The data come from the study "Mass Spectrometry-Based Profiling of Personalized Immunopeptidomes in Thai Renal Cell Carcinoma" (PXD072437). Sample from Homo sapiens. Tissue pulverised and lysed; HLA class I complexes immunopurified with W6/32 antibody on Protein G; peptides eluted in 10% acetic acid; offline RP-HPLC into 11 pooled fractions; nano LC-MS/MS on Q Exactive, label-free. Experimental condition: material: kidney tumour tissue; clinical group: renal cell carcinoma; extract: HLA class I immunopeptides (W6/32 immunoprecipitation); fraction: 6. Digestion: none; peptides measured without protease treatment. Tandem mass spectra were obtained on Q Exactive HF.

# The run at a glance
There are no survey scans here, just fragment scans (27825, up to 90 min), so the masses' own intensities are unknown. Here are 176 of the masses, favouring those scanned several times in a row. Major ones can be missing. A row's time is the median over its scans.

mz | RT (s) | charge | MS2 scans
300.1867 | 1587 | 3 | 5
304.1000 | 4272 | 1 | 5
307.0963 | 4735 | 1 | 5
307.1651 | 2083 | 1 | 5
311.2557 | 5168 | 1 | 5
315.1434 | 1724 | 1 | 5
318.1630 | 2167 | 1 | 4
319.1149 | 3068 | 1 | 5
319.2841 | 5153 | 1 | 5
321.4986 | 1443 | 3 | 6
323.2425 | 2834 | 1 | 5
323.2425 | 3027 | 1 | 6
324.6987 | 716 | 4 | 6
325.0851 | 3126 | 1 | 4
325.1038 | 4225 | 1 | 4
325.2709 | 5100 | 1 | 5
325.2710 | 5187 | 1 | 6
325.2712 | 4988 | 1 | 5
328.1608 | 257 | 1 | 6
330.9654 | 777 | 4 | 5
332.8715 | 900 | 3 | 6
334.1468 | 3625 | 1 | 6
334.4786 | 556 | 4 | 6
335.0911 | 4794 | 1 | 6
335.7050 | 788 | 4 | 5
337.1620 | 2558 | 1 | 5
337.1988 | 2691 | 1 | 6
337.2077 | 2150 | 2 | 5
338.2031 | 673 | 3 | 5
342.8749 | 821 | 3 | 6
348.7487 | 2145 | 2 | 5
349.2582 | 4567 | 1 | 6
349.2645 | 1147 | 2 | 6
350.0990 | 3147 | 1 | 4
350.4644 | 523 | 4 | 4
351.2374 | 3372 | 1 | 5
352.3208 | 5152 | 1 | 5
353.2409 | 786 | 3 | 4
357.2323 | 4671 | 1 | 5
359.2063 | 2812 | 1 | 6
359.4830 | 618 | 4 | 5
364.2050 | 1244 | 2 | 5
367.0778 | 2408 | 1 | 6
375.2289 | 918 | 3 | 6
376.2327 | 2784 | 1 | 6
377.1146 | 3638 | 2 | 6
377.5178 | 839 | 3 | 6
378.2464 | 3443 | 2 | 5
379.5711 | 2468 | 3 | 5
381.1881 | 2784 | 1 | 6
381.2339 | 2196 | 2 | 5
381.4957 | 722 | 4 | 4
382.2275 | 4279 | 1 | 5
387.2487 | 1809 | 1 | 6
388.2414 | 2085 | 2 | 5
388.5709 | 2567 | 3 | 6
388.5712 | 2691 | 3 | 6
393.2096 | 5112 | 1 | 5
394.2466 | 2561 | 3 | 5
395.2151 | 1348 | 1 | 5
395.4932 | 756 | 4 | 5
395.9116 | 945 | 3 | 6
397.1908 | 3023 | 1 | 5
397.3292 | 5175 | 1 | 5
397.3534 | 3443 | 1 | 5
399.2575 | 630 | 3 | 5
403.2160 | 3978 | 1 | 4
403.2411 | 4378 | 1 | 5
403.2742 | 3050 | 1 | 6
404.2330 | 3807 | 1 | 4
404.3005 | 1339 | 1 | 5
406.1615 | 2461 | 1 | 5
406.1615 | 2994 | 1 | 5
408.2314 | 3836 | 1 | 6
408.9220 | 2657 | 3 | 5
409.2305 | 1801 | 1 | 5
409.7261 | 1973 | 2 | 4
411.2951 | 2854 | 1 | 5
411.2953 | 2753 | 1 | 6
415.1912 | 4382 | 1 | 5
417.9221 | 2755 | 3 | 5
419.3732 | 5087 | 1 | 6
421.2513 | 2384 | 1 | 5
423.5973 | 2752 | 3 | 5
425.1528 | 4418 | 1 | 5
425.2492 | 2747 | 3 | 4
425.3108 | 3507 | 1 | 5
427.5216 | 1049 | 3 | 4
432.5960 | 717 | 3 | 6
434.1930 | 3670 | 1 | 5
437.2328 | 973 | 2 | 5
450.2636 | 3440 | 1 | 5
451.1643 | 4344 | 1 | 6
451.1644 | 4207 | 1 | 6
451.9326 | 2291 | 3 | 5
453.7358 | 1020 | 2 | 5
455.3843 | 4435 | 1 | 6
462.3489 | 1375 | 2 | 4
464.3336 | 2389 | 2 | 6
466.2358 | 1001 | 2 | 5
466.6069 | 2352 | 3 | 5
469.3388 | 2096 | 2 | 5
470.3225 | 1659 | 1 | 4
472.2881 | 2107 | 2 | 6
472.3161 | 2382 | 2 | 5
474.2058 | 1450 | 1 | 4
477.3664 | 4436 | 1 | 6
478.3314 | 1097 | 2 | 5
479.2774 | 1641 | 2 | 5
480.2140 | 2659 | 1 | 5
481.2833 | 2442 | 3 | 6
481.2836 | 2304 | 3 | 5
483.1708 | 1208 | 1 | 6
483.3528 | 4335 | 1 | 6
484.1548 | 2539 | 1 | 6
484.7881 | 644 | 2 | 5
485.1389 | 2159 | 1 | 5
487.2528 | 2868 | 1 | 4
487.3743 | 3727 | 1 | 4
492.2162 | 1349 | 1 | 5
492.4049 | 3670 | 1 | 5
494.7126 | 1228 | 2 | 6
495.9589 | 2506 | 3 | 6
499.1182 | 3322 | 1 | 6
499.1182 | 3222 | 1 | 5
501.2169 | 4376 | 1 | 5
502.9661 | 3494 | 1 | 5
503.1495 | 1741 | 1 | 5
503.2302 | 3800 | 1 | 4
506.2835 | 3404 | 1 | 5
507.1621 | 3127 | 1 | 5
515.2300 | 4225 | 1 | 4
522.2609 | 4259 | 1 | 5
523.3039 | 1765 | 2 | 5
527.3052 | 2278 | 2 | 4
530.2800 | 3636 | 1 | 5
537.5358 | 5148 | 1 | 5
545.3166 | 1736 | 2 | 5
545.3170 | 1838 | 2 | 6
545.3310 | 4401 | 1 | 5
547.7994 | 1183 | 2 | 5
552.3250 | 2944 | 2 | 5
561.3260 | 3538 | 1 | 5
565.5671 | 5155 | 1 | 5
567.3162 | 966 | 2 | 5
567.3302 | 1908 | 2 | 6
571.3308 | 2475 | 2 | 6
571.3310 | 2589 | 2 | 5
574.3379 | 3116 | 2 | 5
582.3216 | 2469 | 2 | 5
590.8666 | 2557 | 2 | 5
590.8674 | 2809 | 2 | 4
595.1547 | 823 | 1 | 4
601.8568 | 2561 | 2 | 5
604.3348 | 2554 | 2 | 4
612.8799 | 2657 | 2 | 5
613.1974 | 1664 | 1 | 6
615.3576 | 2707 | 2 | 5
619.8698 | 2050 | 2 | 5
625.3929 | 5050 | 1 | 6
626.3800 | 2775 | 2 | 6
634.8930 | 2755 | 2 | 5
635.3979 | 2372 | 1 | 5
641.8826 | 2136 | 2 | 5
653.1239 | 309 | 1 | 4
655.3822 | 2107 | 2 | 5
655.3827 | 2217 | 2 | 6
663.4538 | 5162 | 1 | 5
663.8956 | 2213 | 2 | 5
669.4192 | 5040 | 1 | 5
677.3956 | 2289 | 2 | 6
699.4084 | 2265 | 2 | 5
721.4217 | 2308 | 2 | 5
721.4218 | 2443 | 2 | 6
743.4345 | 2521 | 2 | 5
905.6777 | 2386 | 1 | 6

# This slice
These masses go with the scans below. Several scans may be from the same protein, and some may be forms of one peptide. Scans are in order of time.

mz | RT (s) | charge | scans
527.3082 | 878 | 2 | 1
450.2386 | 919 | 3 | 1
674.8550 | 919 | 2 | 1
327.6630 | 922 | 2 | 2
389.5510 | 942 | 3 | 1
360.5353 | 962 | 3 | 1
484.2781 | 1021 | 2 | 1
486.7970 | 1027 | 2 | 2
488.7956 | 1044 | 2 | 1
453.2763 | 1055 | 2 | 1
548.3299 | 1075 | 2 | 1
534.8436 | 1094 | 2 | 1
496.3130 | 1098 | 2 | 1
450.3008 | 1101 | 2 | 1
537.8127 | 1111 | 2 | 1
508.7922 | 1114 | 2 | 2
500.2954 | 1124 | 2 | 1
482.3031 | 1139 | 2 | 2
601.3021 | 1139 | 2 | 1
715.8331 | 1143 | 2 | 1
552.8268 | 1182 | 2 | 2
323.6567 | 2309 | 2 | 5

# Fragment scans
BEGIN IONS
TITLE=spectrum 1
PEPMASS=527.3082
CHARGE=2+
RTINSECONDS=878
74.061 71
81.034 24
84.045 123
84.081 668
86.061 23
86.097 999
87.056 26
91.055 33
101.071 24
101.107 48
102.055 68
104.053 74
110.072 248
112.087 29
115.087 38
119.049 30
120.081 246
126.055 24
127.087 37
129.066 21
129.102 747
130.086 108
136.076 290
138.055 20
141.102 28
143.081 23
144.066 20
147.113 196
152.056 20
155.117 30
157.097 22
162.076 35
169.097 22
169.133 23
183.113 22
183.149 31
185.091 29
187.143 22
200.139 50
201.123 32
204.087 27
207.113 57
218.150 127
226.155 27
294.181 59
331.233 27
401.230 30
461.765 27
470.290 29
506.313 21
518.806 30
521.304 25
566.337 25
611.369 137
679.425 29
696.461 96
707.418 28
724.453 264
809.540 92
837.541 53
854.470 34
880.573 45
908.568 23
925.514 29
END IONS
Peaks accounted for:
y1 +K: 147.113
y2 +F: 294.181
y4 +NI: 521.304
y7 +FSV: 854.470
y8 +A: 925.514
b2 +KA: 200.139
y1-H2O: 129.102
y1-NH3: 130.086
b2-NH3: 183.113
a1: 101.107
imm(K-NH3): 84.081
imm(L/I): 86.097
imm(N): 87.056
imm(F): 120.081
Call: KAFSVNIFK, very high, 99%
Source protein: Lysosome-associated membrane glycoprotein 1 (LAMP1, P11279)

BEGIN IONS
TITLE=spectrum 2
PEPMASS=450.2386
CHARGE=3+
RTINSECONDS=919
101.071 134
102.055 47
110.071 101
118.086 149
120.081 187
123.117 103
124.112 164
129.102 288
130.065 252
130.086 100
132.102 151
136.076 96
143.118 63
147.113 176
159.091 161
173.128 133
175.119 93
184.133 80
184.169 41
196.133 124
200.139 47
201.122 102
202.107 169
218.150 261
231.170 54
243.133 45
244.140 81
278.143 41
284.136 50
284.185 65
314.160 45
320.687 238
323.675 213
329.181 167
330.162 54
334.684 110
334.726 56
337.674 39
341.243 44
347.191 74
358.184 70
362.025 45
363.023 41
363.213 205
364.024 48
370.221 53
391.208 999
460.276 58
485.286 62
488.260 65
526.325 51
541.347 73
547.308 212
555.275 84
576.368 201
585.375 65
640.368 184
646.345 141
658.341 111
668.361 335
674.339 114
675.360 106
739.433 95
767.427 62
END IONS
Peaks accounted for:
y1 +K: 147.113
y2 +A: 218.150
y3 +E: 347.191
y4 +L: 460.276
y5 +S: 547.308
y6 +Q: 675.360
b2 +RS: 244.140
b3 +F: 391.208
b4 +P: 488.260
b5 +W: 674.339
b5^2: 337.674
y1-H2O: 129.102
y1-NH3: 130.086
y2-H2O: 200.139
y2-NH3: 201.122
y3-H2O: 329.181
y3-NH3: 330.162
y6-NH3: 658.341
a3: 363.213
a5: 646.345
internal LE: 243.133
internal PW: 284.136
imm(Q): 101.071
imm(E): 102.055
imm(F): 120.081
imm(W): 159.091
Call: RSFPWQSLEAK, very high, 99%
Source protein: Putative protein N-methyltransferase FAM86B1 (FAM86B1, Q8N7N1) (or a close relative)

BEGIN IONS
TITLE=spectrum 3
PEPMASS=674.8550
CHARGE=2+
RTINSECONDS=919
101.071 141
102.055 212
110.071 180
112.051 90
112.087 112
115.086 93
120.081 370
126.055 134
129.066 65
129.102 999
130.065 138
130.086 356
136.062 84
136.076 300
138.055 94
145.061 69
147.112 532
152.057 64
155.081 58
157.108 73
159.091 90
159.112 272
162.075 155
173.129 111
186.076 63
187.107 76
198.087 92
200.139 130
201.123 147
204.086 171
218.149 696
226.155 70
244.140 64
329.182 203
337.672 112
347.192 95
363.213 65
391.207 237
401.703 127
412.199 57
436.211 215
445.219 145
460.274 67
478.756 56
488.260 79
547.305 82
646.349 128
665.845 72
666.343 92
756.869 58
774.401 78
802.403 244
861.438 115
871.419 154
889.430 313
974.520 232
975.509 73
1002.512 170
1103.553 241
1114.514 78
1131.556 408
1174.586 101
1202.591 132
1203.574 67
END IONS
The same neutral mass as scan 2, in a different charge state and at about the same time. The peaks in common include that scan's b3, b4, b5^2, y1, y2, y3, y4 and y5.
Peaks accounted for:
y1 +K: 147.112
y2 +A: 218.149
y3 +E: 347.192
y4 +L: 460.274
y5 +S: 547.305
y7 +WQ: 861.438
b2 +RS: 244.140
b3 +F: 391.207
b4 +P: 488.260
b5^2 +W: 337.672
b6 +Q: 802.403
b6^2: 401.703
b7 +S: 889.430
b7^2: 445.219
b8 +L: 1002.512
b9 +E: 1131.556
b10 +A: 1202.591
y1-H2O: 129.102
y1-NH3: 130.086
y2-H2O: 200.139
y2-NH3: 201.123
y3-H2O: 329.182
y10-H2O: 1174.586
b7-H2O: 871.419
b7-H2O^2: 436.211
a3: 363.213
a6: 774.401
a8: 974.520
a9: 1103.553
precursor-H2O^2: 665.845
precursor-NH3^2: 666.343
internal PWQ: 412.199
imm(Q): 101.071
imm(E): 102.055
imm(R-NH3): 112.087
imm(F): 120.081
imm(W): 159.091
Call: RSFPWQSLEAK, very high, 99%
Source protein: Putative protein N-methyltransferase FAM86B1 (FAM86B1, Q8N7N1) (or a close relative)

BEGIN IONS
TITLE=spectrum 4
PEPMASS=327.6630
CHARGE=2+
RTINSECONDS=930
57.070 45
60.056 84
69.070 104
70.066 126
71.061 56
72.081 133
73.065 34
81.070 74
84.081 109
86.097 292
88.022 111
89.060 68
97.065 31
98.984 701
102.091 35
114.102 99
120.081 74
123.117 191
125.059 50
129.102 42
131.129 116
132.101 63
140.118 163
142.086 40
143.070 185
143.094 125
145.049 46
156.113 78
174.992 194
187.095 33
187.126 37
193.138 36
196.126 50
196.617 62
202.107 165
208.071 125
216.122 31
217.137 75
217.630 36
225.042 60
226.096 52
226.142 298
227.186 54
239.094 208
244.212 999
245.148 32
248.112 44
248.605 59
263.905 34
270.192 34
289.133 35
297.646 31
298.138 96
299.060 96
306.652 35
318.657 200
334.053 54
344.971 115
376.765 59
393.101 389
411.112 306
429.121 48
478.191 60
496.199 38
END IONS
Peaks accounted for: no ion series assigned
Call: none found

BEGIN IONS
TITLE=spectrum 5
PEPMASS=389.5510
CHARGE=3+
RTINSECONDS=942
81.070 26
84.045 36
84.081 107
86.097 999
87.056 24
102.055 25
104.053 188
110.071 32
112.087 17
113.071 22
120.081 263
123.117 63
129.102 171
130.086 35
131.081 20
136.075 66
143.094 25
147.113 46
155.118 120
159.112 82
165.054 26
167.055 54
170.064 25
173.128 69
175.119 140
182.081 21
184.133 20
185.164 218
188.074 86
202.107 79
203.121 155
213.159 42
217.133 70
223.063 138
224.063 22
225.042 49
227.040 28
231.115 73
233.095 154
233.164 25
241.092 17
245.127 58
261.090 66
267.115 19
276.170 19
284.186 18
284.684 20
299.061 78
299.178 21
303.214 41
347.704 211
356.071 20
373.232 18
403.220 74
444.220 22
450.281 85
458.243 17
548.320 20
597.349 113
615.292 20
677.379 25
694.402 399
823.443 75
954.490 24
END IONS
Peaks accounted for:
y1 +R: 175.119
y2 +K: 303.214
y3 +F: 450.281
y4 +F: 597.349
y4^2: 299.178
y5 +P: 694.402
y5^2: 347.704
y6 +E: 823.443
y7 +M: 954.490
b2 +IV: 213.159
y3-NH3^2: 217.133
y5-NH3: 677.379
y6-H2O^2: 403.220
a2: 185.164
internal VM-CO: 203.121
internal VM: 231.115
internal ME-CO: 233.095
internal PF: 245.127
internal ME: 261.090
internal FK: 276.170
imm(E-H2O): 84.045
imm(K-NH3): 84.081
imm(L/I): 86.097
imm(E): 102.055
imm(M): 104.053
imm(R-NH3): 112.087
imm(F): 120.081
Call: IVMEPFFKR, very high, 99%
Source protein: Dihydroxyacetone phosphate acyltransferase (GNPAT, O15228)

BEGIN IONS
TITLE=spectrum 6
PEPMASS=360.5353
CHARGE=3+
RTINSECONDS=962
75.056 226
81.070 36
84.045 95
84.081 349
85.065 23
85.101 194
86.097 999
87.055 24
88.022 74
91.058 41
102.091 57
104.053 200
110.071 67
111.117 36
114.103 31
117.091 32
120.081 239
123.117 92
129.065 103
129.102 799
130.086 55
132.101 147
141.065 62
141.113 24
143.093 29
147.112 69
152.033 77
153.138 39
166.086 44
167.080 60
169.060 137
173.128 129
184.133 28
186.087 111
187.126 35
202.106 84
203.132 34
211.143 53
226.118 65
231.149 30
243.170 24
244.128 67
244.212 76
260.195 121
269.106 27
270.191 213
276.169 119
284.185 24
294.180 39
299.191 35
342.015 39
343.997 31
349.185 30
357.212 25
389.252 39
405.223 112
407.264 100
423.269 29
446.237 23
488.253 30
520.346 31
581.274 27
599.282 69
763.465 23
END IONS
Peaks accounted for:
y1 +I: 132.101
y2 +K: 260.195
y3 +F: 407.264
y4 +I: 520.346
y6 +DK: 763.465
b2 +GQ: 186.087
y2-NH3: 243.170
y3-H2O: 389.252
b2-NH3: 169.060
internal DKI: 357.212
internal MDKI: 488.253
imm(Q-NH3): 84.045
imm(K-NH3): 84.081
imm(L/I): 86.097
imm(M): 104.053
imm(F): 120.081
Call: GQMDKIFKI, very high, 99%
Source protein: Telomerase protein component 1 (TEP1, Q99973)

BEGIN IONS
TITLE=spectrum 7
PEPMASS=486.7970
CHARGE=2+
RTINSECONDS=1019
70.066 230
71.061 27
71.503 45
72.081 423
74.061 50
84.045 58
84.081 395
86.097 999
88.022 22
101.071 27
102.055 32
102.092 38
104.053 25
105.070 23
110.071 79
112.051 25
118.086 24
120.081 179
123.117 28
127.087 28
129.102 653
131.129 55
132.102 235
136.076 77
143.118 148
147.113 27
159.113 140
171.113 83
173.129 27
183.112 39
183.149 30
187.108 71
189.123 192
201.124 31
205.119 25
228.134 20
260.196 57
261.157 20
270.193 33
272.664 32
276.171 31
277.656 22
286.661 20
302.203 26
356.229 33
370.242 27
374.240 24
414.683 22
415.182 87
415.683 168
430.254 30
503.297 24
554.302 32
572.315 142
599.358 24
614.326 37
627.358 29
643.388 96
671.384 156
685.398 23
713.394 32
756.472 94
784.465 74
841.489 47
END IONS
Peaks accounted for:
y1 +L: 132.102
y2 +G: 189.123
b2 +RL: 270.193
b5 +SNT: 572.315
b5^2: 286.661
b6 +V: 671.384
b7 +L: 784.465
b8 +G: 841.489
y2-H2O: 171.113
b5-H2O: 554.302
b5-H2O^2: 277.656
a6: 643.388
a7: 756.472
internal LS-CO: 173.129
internal LS-H2O: 183.112
internal LS: 201.124
imm(V): 72.081
imm(T): 74.061
imm(L/I): 86.097
Call: RLSNTVLGL, very high, 98%
Source protein: Mitochondrial sodium/calcium exchanger protein (SLC8B1, Q6J4K2)

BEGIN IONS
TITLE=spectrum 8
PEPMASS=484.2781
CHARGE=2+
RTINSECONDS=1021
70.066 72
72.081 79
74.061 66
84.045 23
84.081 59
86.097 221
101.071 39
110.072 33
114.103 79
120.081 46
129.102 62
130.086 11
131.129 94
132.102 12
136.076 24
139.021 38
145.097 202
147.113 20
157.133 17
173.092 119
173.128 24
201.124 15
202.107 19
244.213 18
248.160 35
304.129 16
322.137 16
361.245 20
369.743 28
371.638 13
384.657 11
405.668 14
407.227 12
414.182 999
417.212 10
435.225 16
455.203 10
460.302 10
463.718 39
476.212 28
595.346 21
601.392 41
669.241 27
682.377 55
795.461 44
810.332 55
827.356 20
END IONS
Peaks accounted for:
y1 +K: 147.113
y2 +T: 248.160
y3 +L: 361.245
y5 +SF: 595.346
y6 +S: 682.377
y7 +L: 795.461
b2 +TA: 173.092
y1-H2O: 129.102
y1-NH3: 130.086
a1: 74.061
a2: 145.097
internal SSF-H2O: 304.129
internal SSF: 322.137
internal LSSF: 435.225
imm(K-NH3): 84.081
imm(L/I): 86.097
imm(F): 120.081
Call: TALSSFLTK, very high, 99%
Source protein: Myb-binding protein 1A (MYBBP1A, Q9BQG0)

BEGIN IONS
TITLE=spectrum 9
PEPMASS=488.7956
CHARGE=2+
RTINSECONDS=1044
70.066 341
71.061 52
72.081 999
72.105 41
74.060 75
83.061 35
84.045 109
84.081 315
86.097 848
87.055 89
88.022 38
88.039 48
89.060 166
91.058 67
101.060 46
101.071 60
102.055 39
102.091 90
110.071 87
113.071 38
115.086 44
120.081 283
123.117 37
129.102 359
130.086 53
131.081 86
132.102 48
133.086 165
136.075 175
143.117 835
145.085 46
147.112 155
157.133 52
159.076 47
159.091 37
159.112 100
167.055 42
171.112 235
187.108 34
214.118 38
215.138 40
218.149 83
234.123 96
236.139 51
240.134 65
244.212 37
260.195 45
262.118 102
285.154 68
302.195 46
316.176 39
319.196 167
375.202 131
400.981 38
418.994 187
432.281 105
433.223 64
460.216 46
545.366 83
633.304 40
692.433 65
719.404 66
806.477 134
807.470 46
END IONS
Peaks accounted for:
y1 +K: 147.112
y2 +A: 218.149
y3 +T: 319.196
y4 +L: 432.281
y5 +L: 545.366
y6 +F: 692.433
y7 +N: 806.477
b2 +AV: 171.112
b3 +N: 285.154
y1-H2O: 129.102
y1-NH3: 130.086
a2: 143.117
internal VN: 214.118
internal LT: 215.138
internal NF-CO: 234.123
internal NF: 262.118
internal NFL: 375.202
imm(V): 72.081
imm(T): 74.060
imm(K-NH3): 84.081
imm(L/I): 86.097
imm(N): 87.055
imm(F): 120.081
Call: AVNFLLTAK, very high, 99%
Source protein: T cell receptor delta constant (TRDC, B7Z8K6)

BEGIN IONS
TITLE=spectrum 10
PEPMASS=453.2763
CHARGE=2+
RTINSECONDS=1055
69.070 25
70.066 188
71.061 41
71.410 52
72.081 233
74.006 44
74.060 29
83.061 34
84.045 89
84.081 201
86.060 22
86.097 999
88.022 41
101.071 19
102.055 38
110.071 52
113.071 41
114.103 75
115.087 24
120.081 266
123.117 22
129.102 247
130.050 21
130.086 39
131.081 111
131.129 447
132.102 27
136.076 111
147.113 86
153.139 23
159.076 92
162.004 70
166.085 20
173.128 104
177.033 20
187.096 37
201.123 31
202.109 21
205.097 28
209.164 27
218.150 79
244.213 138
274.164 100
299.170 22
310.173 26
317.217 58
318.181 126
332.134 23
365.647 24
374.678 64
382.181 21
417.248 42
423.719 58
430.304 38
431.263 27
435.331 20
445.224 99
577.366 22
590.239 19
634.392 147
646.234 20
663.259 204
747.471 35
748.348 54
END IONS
Peaks accounted for:
y1 +K: 147.113
y2 +A: 218.150
y3 +V: 317.217
y4 +L: 430.304
y5 +F: 577.366
y6 +G: 634.392
y7 +L: 747.471
b2 +AS: 159.076
y1-H2O: 129.102
y1-NH3: 130.086
y2-NH3: 201.123
a2: 131.081
internal GF: 205.097
internal LGF: 318.181
internal GFLV: 417.248
internal LGFL: 431.263
imm(V): 72.081
imm(K-NH3): 84.081
imm(L/I): 86.097
imm(F): 120.081
Call: ASLGFLVAK, very high, 99%
Source protein: Zinc finger protein 517 (ZNF517, Q6ZMY9)

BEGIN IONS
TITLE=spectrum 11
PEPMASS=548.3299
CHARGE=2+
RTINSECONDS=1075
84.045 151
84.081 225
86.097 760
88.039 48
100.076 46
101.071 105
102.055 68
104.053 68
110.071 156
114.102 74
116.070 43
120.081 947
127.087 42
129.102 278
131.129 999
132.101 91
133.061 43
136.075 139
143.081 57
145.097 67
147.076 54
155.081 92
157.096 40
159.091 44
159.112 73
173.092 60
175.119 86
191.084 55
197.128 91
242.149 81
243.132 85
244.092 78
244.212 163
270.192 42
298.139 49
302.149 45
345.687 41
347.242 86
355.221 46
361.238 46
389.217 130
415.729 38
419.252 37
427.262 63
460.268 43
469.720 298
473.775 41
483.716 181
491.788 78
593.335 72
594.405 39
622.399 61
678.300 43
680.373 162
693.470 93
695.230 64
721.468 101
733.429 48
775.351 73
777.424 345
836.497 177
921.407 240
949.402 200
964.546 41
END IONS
Peaks accounted for:
y1 +I: 132.101
b5: 622.399
b6 +V: 721.468
b6^2: 361.238
b7 +D: 836.497
b8 +Q: 964.546
y2-H2O: 242.149
y2-NH3: 243.132
y7-H2O^2: 427.262
b8-H2O^2: 473.775
a1: 84.045
a2: 197.128
a5: 594.405
a6: 693.470
imm(K-NH3): 84.081
imm(L/I): 86.097
imm(D): 88.039
imm(Q): 101.071
Call: [-17.0265]-QIRKIVDQI, high, 95%
Source protein: Probable ATP-dependent RNA helicase DDX5 (DDX5, P17844) (or a close relative)

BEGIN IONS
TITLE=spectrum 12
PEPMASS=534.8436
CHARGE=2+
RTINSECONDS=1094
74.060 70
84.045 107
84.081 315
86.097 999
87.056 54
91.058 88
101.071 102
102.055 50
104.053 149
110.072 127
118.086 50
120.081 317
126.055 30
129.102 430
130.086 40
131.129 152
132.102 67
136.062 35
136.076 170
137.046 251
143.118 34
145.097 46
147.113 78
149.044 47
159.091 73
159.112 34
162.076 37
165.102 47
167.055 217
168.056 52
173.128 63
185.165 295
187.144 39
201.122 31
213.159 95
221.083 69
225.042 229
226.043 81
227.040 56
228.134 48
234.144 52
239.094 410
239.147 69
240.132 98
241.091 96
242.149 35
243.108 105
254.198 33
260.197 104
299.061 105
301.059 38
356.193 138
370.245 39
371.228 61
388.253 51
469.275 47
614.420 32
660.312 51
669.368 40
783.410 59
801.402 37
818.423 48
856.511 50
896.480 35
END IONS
Peaks accounted for:
y1 +I: 132.102
y2 +K: 260.197
y3 +Q: 388.253
y5 +LI: 614.420
y7 +NQ: 856.511
b2 +VL: 213.159
y3-H2O: 370.245
y3-NH3: 371.228
a2: 185.165
internal LNQ: 356.193
internal LNQL: 469.275
imm(Q-NH3): 84.045
imm(K-NH3): 84.081
imm(L/I): 86.097
imm(N): 87.056
imm(Q): 101.071
Call: VLNQLIQKI, moderate, 70%
Source protein: Vacuolar protein sorting-associated protein 35 (VPS35, Q96QK1), if the peptide is right

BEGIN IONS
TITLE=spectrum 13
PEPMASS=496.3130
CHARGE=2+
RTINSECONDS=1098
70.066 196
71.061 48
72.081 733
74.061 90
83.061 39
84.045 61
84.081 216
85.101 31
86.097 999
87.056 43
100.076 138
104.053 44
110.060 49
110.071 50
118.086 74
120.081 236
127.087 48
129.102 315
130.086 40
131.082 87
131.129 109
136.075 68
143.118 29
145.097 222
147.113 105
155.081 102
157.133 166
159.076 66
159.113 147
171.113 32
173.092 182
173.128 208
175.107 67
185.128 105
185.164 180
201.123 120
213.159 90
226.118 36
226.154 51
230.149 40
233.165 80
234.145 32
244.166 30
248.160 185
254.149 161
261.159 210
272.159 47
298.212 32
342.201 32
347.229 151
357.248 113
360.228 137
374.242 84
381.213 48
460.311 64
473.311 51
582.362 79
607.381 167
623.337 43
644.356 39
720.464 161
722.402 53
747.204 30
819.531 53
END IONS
Peaks accounted for:
y1 +K: 147.113
y2 +T: 248.160
y3 +V: 347.229
y4 +I: 460.311
y5 +F: 607.381
y6 +I: 720.464
y7 +V: 819.531
b2 +AT: 173.092
b3 +V: 272.159
y1-H2O: 129.102
y1-NH3: 130.086
y2-H2O: 230.149
b2-H2O: 155.081
b3-H2O: 254.149
a2: 145.097
a3: 244.166
internal TV-CO: 173.128
internal VI-CO: 185.164
internal TV: 201.123
internal VI: 213.159
internal IF-CO: 233.165
internal IF: 261.159
internal VIF: 360.228
internal IFI: 374.242
internal VIFI: 473.311
imm(V): 72.081
imm(T): 74.061
imm(K-NH3): 84.081
imm(L/I): 86.097
imm(F): 120.081
Call: ATVIFIVTK, very high, 99%
Source protein: UDP-glucuronosyltransferase 2B7 (UGT2B7, P16662)

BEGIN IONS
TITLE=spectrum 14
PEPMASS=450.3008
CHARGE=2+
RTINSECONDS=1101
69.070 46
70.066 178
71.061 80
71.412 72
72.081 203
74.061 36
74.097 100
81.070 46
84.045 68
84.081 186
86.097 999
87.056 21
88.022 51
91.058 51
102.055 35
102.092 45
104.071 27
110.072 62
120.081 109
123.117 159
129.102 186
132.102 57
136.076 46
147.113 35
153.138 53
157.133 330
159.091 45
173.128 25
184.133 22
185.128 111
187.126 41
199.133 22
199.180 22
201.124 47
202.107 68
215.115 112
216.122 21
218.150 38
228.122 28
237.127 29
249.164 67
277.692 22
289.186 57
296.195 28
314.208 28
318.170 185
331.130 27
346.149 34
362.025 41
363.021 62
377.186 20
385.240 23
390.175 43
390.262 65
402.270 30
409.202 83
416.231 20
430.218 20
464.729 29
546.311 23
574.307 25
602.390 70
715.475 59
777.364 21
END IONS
Peaks accounted for:
y1 +K: 147.113
y2 +A: 218.150
y3 +A: 289.186
y4 +L: 402.270
y6 +SI: 602.390
y7 +I: 715.475
b2 +AI: 185.128
b4 +IS: 385.240
y1-H2O: 129.102
y2-NH3: 201.124
a2: 157.133
internal IIS-H2O: 296.195
internal IIS: 314.208
imm(K-NH3): 84.081
imm(L/I): 86.097
Call: AIISILAAK, very high, 98%
Source protein: Protein zyg-11 homolog B (ZYG11B, Q9C0D3)

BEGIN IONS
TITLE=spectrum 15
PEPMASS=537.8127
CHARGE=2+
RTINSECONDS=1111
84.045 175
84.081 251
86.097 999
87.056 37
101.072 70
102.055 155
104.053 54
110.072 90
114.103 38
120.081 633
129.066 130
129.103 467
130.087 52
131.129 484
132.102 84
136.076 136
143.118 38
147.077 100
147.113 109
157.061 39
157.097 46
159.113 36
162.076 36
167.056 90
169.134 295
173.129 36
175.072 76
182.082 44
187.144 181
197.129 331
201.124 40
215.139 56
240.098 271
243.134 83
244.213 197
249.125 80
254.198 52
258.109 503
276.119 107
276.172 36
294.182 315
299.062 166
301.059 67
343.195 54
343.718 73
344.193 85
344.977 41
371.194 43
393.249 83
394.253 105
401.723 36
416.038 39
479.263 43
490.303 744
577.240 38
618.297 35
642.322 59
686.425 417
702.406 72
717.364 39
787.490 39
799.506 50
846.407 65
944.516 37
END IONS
Peaks accounted for:
y1 +K: 147.113
y2 +F: 294.182
y3 +V: 393.249
y4 +P: 490.303
y6 +PV: 686.425
y6^2: 343.718
y7 +L: 799.506
b2 +SS: 175.072
b3 +T: 276.119
y1-H2O: 129.103
y1-NH3: 130.087
y2-H2O: 276.172
b2-H2O: 157.061
b3-H2O: 258.109
b4-H2O: 371.194
a2: 147.077
internal PV-CO: 169.134
internal TL-CO: 187.144
internal PV: 197.129
internal TL: 215.139
imm(K-NH3): 84.081
imm(L/I): 86.097
imm(F): 120.081
Call: SSTLPVPVFK, very high, 99%
Source protein: C-X-C motif chemokine 13 (CXCL13, O43927)

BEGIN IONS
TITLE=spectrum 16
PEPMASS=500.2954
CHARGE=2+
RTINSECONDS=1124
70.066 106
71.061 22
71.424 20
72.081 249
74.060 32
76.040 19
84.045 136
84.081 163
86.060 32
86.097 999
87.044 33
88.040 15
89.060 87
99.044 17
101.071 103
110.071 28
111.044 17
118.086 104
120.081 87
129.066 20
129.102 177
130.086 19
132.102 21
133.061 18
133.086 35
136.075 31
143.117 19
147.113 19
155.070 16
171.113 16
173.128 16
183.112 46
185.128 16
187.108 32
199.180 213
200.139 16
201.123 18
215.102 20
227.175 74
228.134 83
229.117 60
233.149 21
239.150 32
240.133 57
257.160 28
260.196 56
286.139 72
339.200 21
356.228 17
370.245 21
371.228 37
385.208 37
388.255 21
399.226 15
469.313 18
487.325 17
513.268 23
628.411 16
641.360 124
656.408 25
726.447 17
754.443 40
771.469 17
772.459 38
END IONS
Peaks accounted for:
y1 +V: 118.086
b3 +KLN: 356.228
b4 +I: 469.313
b6 +GD: 641.360
b7 +L: 754.443
y2-H2O: 228.134
y2-NH3: 229.117
y5-H2O: 513.268
b3-NH3: 339.200
a7: 726.447
internal IG-CO: 143.117
internal IG: 171.113
internal IGD: 286.139
internal IGDL: 399.226
imm(V): 72.081
imm(Q-NH3): 84.045
imm(K-NH3): 84.081
imm(L/I): 86.097
imm(D): 88.040
imm(Q): 101.071
Call: KLNIGDLQV, very high, 98%
Source protein: 26S proteasome non-ATPase regulatory subunit 13 (PSMD13, Q9UNM6)

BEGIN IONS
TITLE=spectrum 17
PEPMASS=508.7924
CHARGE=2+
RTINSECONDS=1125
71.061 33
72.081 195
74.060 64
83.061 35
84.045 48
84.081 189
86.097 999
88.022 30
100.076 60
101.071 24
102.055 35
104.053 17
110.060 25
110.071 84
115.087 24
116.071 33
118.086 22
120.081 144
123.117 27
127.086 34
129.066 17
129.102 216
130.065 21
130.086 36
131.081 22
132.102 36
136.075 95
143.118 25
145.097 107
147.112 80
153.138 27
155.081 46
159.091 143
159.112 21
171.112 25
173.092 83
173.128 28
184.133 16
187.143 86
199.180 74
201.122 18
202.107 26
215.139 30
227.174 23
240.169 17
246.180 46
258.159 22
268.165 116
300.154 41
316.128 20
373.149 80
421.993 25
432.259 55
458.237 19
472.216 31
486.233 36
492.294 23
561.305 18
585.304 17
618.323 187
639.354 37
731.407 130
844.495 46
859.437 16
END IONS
Peaks accounted for:
y1 +K: 147.112
y2 +V: 246.180
y3 +W: 432.259
y4 +E: 561.305
y5 +G: 618.323
y6 +I: 731.407
y7 +I: 844.495
b2 +AT: 173.092
y1-H2O: 129.102
y1-NH3: 130.086
b2-H2O: 155.081
b3-H2O: 268.165
a2: 145.097
internal IG-CO: 143.118
internal IG: 171.112
internal TI-CO: 187.143
internal II-CO: 199.180
internal TI: 215.139
internal II: 227.174
internal IGE: 300.154
internal EW: 316.128
internal GEW: 373.149
internal GEWV: 472.216
internal IGEW: 486.233
imm(V): 72.081
imm(T): 74.060
imm(E-H2O): 84.045
imm(K-NH3): 84.081
imm(L/I): 86.097
imm(E): 102.055
imm(W): 159.091
Call: ATIIGEWVK, very high, 99%
Source protein: Dipeptidyl peptidase 2 (DPP7, Q9UHL4)

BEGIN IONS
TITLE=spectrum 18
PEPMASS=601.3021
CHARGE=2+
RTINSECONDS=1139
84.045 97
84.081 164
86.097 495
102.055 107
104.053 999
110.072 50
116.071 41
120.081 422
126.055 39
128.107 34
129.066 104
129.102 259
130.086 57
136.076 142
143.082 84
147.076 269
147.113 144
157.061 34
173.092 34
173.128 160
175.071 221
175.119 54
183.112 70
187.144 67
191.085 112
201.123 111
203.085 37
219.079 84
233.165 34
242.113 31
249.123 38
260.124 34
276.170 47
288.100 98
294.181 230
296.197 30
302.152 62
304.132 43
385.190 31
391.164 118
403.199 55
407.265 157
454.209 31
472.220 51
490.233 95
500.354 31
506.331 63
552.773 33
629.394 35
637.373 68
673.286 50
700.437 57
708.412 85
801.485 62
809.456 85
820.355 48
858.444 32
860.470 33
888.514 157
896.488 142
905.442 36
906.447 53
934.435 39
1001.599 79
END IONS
Peaks accounted for:
y1 +K: 147.113
y2 +F: 294.181
y3 +I: 407.265
y4 +V: 506.331
y5 +M: 637.373
y6 +A: 708.412
y7 +T: 809.456
y8 +S: 896.488
b2 +SS: 175.071
y1-H2O: 129.102
y1-NH3: 130.086
y2-H2O: 276.170
b2-H2O: 157.061
b3-H2O: 288.100
a2: 147.076
internal TA: 173.092
internal SM-CO: 191.085
internal AM: 203.085
internal SM: 219.079
internal STA-H2O: 242.113
internal STA: 260.124
internal AMV: 302.152
internal TAM: 304.132
internal MSTA: 391.164
internal TAMV: 403.199
imm(K-NH3): 84.081
imm(L/I): 86.097
imm(M): 104.053
imm(F): 120.081
Call: SSMSTAMVIFK, very high, 99%
Source protein: Cubilin (CUBN, O60494)

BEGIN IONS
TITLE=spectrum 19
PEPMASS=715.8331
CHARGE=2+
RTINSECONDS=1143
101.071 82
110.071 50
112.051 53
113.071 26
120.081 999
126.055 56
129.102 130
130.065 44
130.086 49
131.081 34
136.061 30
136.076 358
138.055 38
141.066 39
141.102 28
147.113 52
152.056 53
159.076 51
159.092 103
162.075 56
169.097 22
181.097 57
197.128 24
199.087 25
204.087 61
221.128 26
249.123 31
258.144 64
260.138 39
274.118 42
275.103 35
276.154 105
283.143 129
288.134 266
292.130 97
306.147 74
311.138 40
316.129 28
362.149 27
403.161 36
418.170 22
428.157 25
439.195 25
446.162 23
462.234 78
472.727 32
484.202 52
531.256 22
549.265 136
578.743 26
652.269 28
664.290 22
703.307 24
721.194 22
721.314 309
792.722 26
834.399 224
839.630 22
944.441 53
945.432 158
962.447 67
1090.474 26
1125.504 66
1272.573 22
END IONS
Peaks accounted for:
y1 +K: 147.113
y2 +E: 276.154
y3 +W: 462.234
y4 +S: 549.265
y5 +D: 664.290
y6 +G: 721.314
y7 +I: 834.399
y8 +Q: 962.447
y10 +FY: 1272.573
b2 +GT: 159.076
b3 +F: 306.147
y1-H2O: 129.102
y1-NH3: 130.086
y2-H2O: 258.144
y4-H2O: 531.256
y6-H2O: 703.307
y8-H2O: 944.441
y8-NH3: 945.432
y8-H2O^2: 472.727
b2-H2O: 141.066
b3-H2O: 288.134
a2: 131.081
internal TF-CO: 221.128
internal TF: 249.123
internal SW: 274.118
internal FY-CO: 283.143
internal YQ: 292.130
internal FY: 311.138
internal WE: 316.129
internal SWE: 403.161
internal FYQ: 439.195
imm(Q): 101.071
imm(F): 120.081
imm(Y): 136.076
imm(W): 159.092
Call: GTFYQIGDSWEK, very high, 99%
Source protein: Fibronectin (FN1, P02751)

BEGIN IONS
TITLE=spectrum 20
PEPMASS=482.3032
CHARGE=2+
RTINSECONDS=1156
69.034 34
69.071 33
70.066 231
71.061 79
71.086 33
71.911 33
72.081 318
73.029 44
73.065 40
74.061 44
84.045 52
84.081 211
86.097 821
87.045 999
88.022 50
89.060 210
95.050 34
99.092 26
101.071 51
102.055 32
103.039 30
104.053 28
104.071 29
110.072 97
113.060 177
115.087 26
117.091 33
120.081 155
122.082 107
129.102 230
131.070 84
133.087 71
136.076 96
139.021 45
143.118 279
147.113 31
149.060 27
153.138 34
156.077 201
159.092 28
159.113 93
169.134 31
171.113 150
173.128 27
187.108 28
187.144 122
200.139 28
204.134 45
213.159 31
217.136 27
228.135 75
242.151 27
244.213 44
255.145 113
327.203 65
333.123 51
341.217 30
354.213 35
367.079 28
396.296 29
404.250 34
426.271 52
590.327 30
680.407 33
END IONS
Peaks accounted for:
y1 +H: 156.077
y2 +V: 255.145
y3 +V: 354.213
y6 +NLV: 680.407
b2 +AV: 171.113
a2: 143.118
internal VIN: 327.203
internal INL: 341.217
internal NLVV: 426.271
imm(V): 72.081
imm(L/I): 86.097
imm(H): 110.072
Call: AVINLVVVH, high, 95%
Source protein: Probable G-protein coupled receptor 141 (GPR141, Q7Z602)

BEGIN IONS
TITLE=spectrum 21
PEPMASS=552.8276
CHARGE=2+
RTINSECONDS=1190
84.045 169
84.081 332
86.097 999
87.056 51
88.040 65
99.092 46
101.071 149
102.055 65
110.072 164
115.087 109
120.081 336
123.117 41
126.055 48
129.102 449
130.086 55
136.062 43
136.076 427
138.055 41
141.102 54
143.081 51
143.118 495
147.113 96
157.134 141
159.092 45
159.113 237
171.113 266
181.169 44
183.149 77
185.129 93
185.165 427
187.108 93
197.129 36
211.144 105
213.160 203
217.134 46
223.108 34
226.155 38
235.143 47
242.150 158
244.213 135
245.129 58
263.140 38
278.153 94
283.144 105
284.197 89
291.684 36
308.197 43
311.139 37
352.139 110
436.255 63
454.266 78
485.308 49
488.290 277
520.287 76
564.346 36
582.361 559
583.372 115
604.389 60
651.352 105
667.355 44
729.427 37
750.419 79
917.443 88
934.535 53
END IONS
Peaks accounted for:
y1 +K: 147.113
y2 +M: 278.153
y4 +PL: 488.290
y5 +Y: 651.352
y6 +V: 750.419
y8 +AI: 934.535
b2 +AV: 171.113
b3 +A: 242.150
y1-H2O: 129.102
y1-NH3: 130.086
a2: 143.118
internal VAI: 284.197
imm(K-NH3): 84.081
imm(L/I): 86.097
imm(Y): 136.076
Call: AVAIVYPLMK, very high, 99%
Source protein: Tuftelin-interacting protein 11 (TFIP11, Q9UBB9)

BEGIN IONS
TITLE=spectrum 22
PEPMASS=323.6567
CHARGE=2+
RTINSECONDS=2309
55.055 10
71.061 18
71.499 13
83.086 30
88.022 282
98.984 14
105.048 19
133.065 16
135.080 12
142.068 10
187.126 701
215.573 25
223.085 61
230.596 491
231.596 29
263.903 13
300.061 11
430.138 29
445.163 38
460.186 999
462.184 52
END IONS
Peaks accounted for: no ion series assigned
Call: none found

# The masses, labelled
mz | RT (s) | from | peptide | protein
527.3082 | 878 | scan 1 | KAFSVNIFK | LAMP1
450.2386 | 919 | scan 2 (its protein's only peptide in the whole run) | RSFPWQSLEAK | FAM86B1 (or a close relative) (rests on one peptide)
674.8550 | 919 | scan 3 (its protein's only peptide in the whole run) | RSFPWQSLEAK | FAM86B1 (or a close relative) (rests on one peptide)
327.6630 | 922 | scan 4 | unlabelled | -
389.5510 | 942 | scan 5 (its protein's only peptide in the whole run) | IVMEPFFKR | GNPAT (rests on one peptide)
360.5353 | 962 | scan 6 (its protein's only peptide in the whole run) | GQMDKIFKI | TEP1 (rests on one peptide)
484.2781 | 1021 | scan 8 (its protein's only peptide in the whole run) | TALSSFLTK | MYBBP1A (rests on one peptide)
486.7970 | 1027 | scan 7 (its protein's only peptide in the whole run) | RLSNTVLGL | SLC8B1 (rests on one peptide)
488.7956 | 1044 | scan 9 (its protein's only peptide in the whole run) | AVNFLLTAK | TRDC (rests on one peptide)
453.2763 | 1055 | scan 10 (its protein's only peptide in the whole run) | ASLGFLVAK | ZNF517 (rests on one peptide)
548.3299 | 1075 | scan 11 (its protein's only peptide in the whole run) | [-17.0265]-QIRKIVDQI | DDX5 (or a close relative) (rests on one peptide)
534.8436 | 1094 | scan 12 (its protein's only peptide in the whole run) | VLNQLIQKI (uncertain) | VPS35, if the peptide is right (rests on one peptide)
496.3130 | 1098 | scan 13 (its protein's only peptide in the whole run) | ATVIFIVTK | UGT2B7 (rests on one peptide)
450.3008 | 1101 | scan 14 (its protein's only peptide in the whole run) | AIISILAAK | ZYG11B (rests on one peptide)
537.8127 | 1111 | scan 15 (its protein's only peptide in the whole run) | SSTLPVPVFK | CXCL13 (rests on one peptide)
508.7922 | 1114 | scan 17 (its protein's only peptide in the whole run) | ATIIGEWVK | DPP7 (rests on one peptide)
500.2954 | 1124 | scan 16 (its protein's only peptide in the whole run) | KLNIGDLQV | PSMD13 (rests on one peptide)
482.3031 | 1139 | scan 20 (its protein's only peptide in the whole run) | AVINLVVVH | GPR141 (rests on one peptide)
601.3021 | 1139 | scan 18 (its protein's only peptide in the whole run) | SSMSTAMVIFK | CUBN (rests on one peptide)
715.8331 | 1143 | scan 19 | GTFYQIGDSWEK | FN1
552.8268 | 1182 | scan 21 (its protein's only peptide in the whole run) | AVAIVYPLMK | TFIP11 (rests on one peptide)
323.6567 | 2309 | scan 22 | unlabelled | -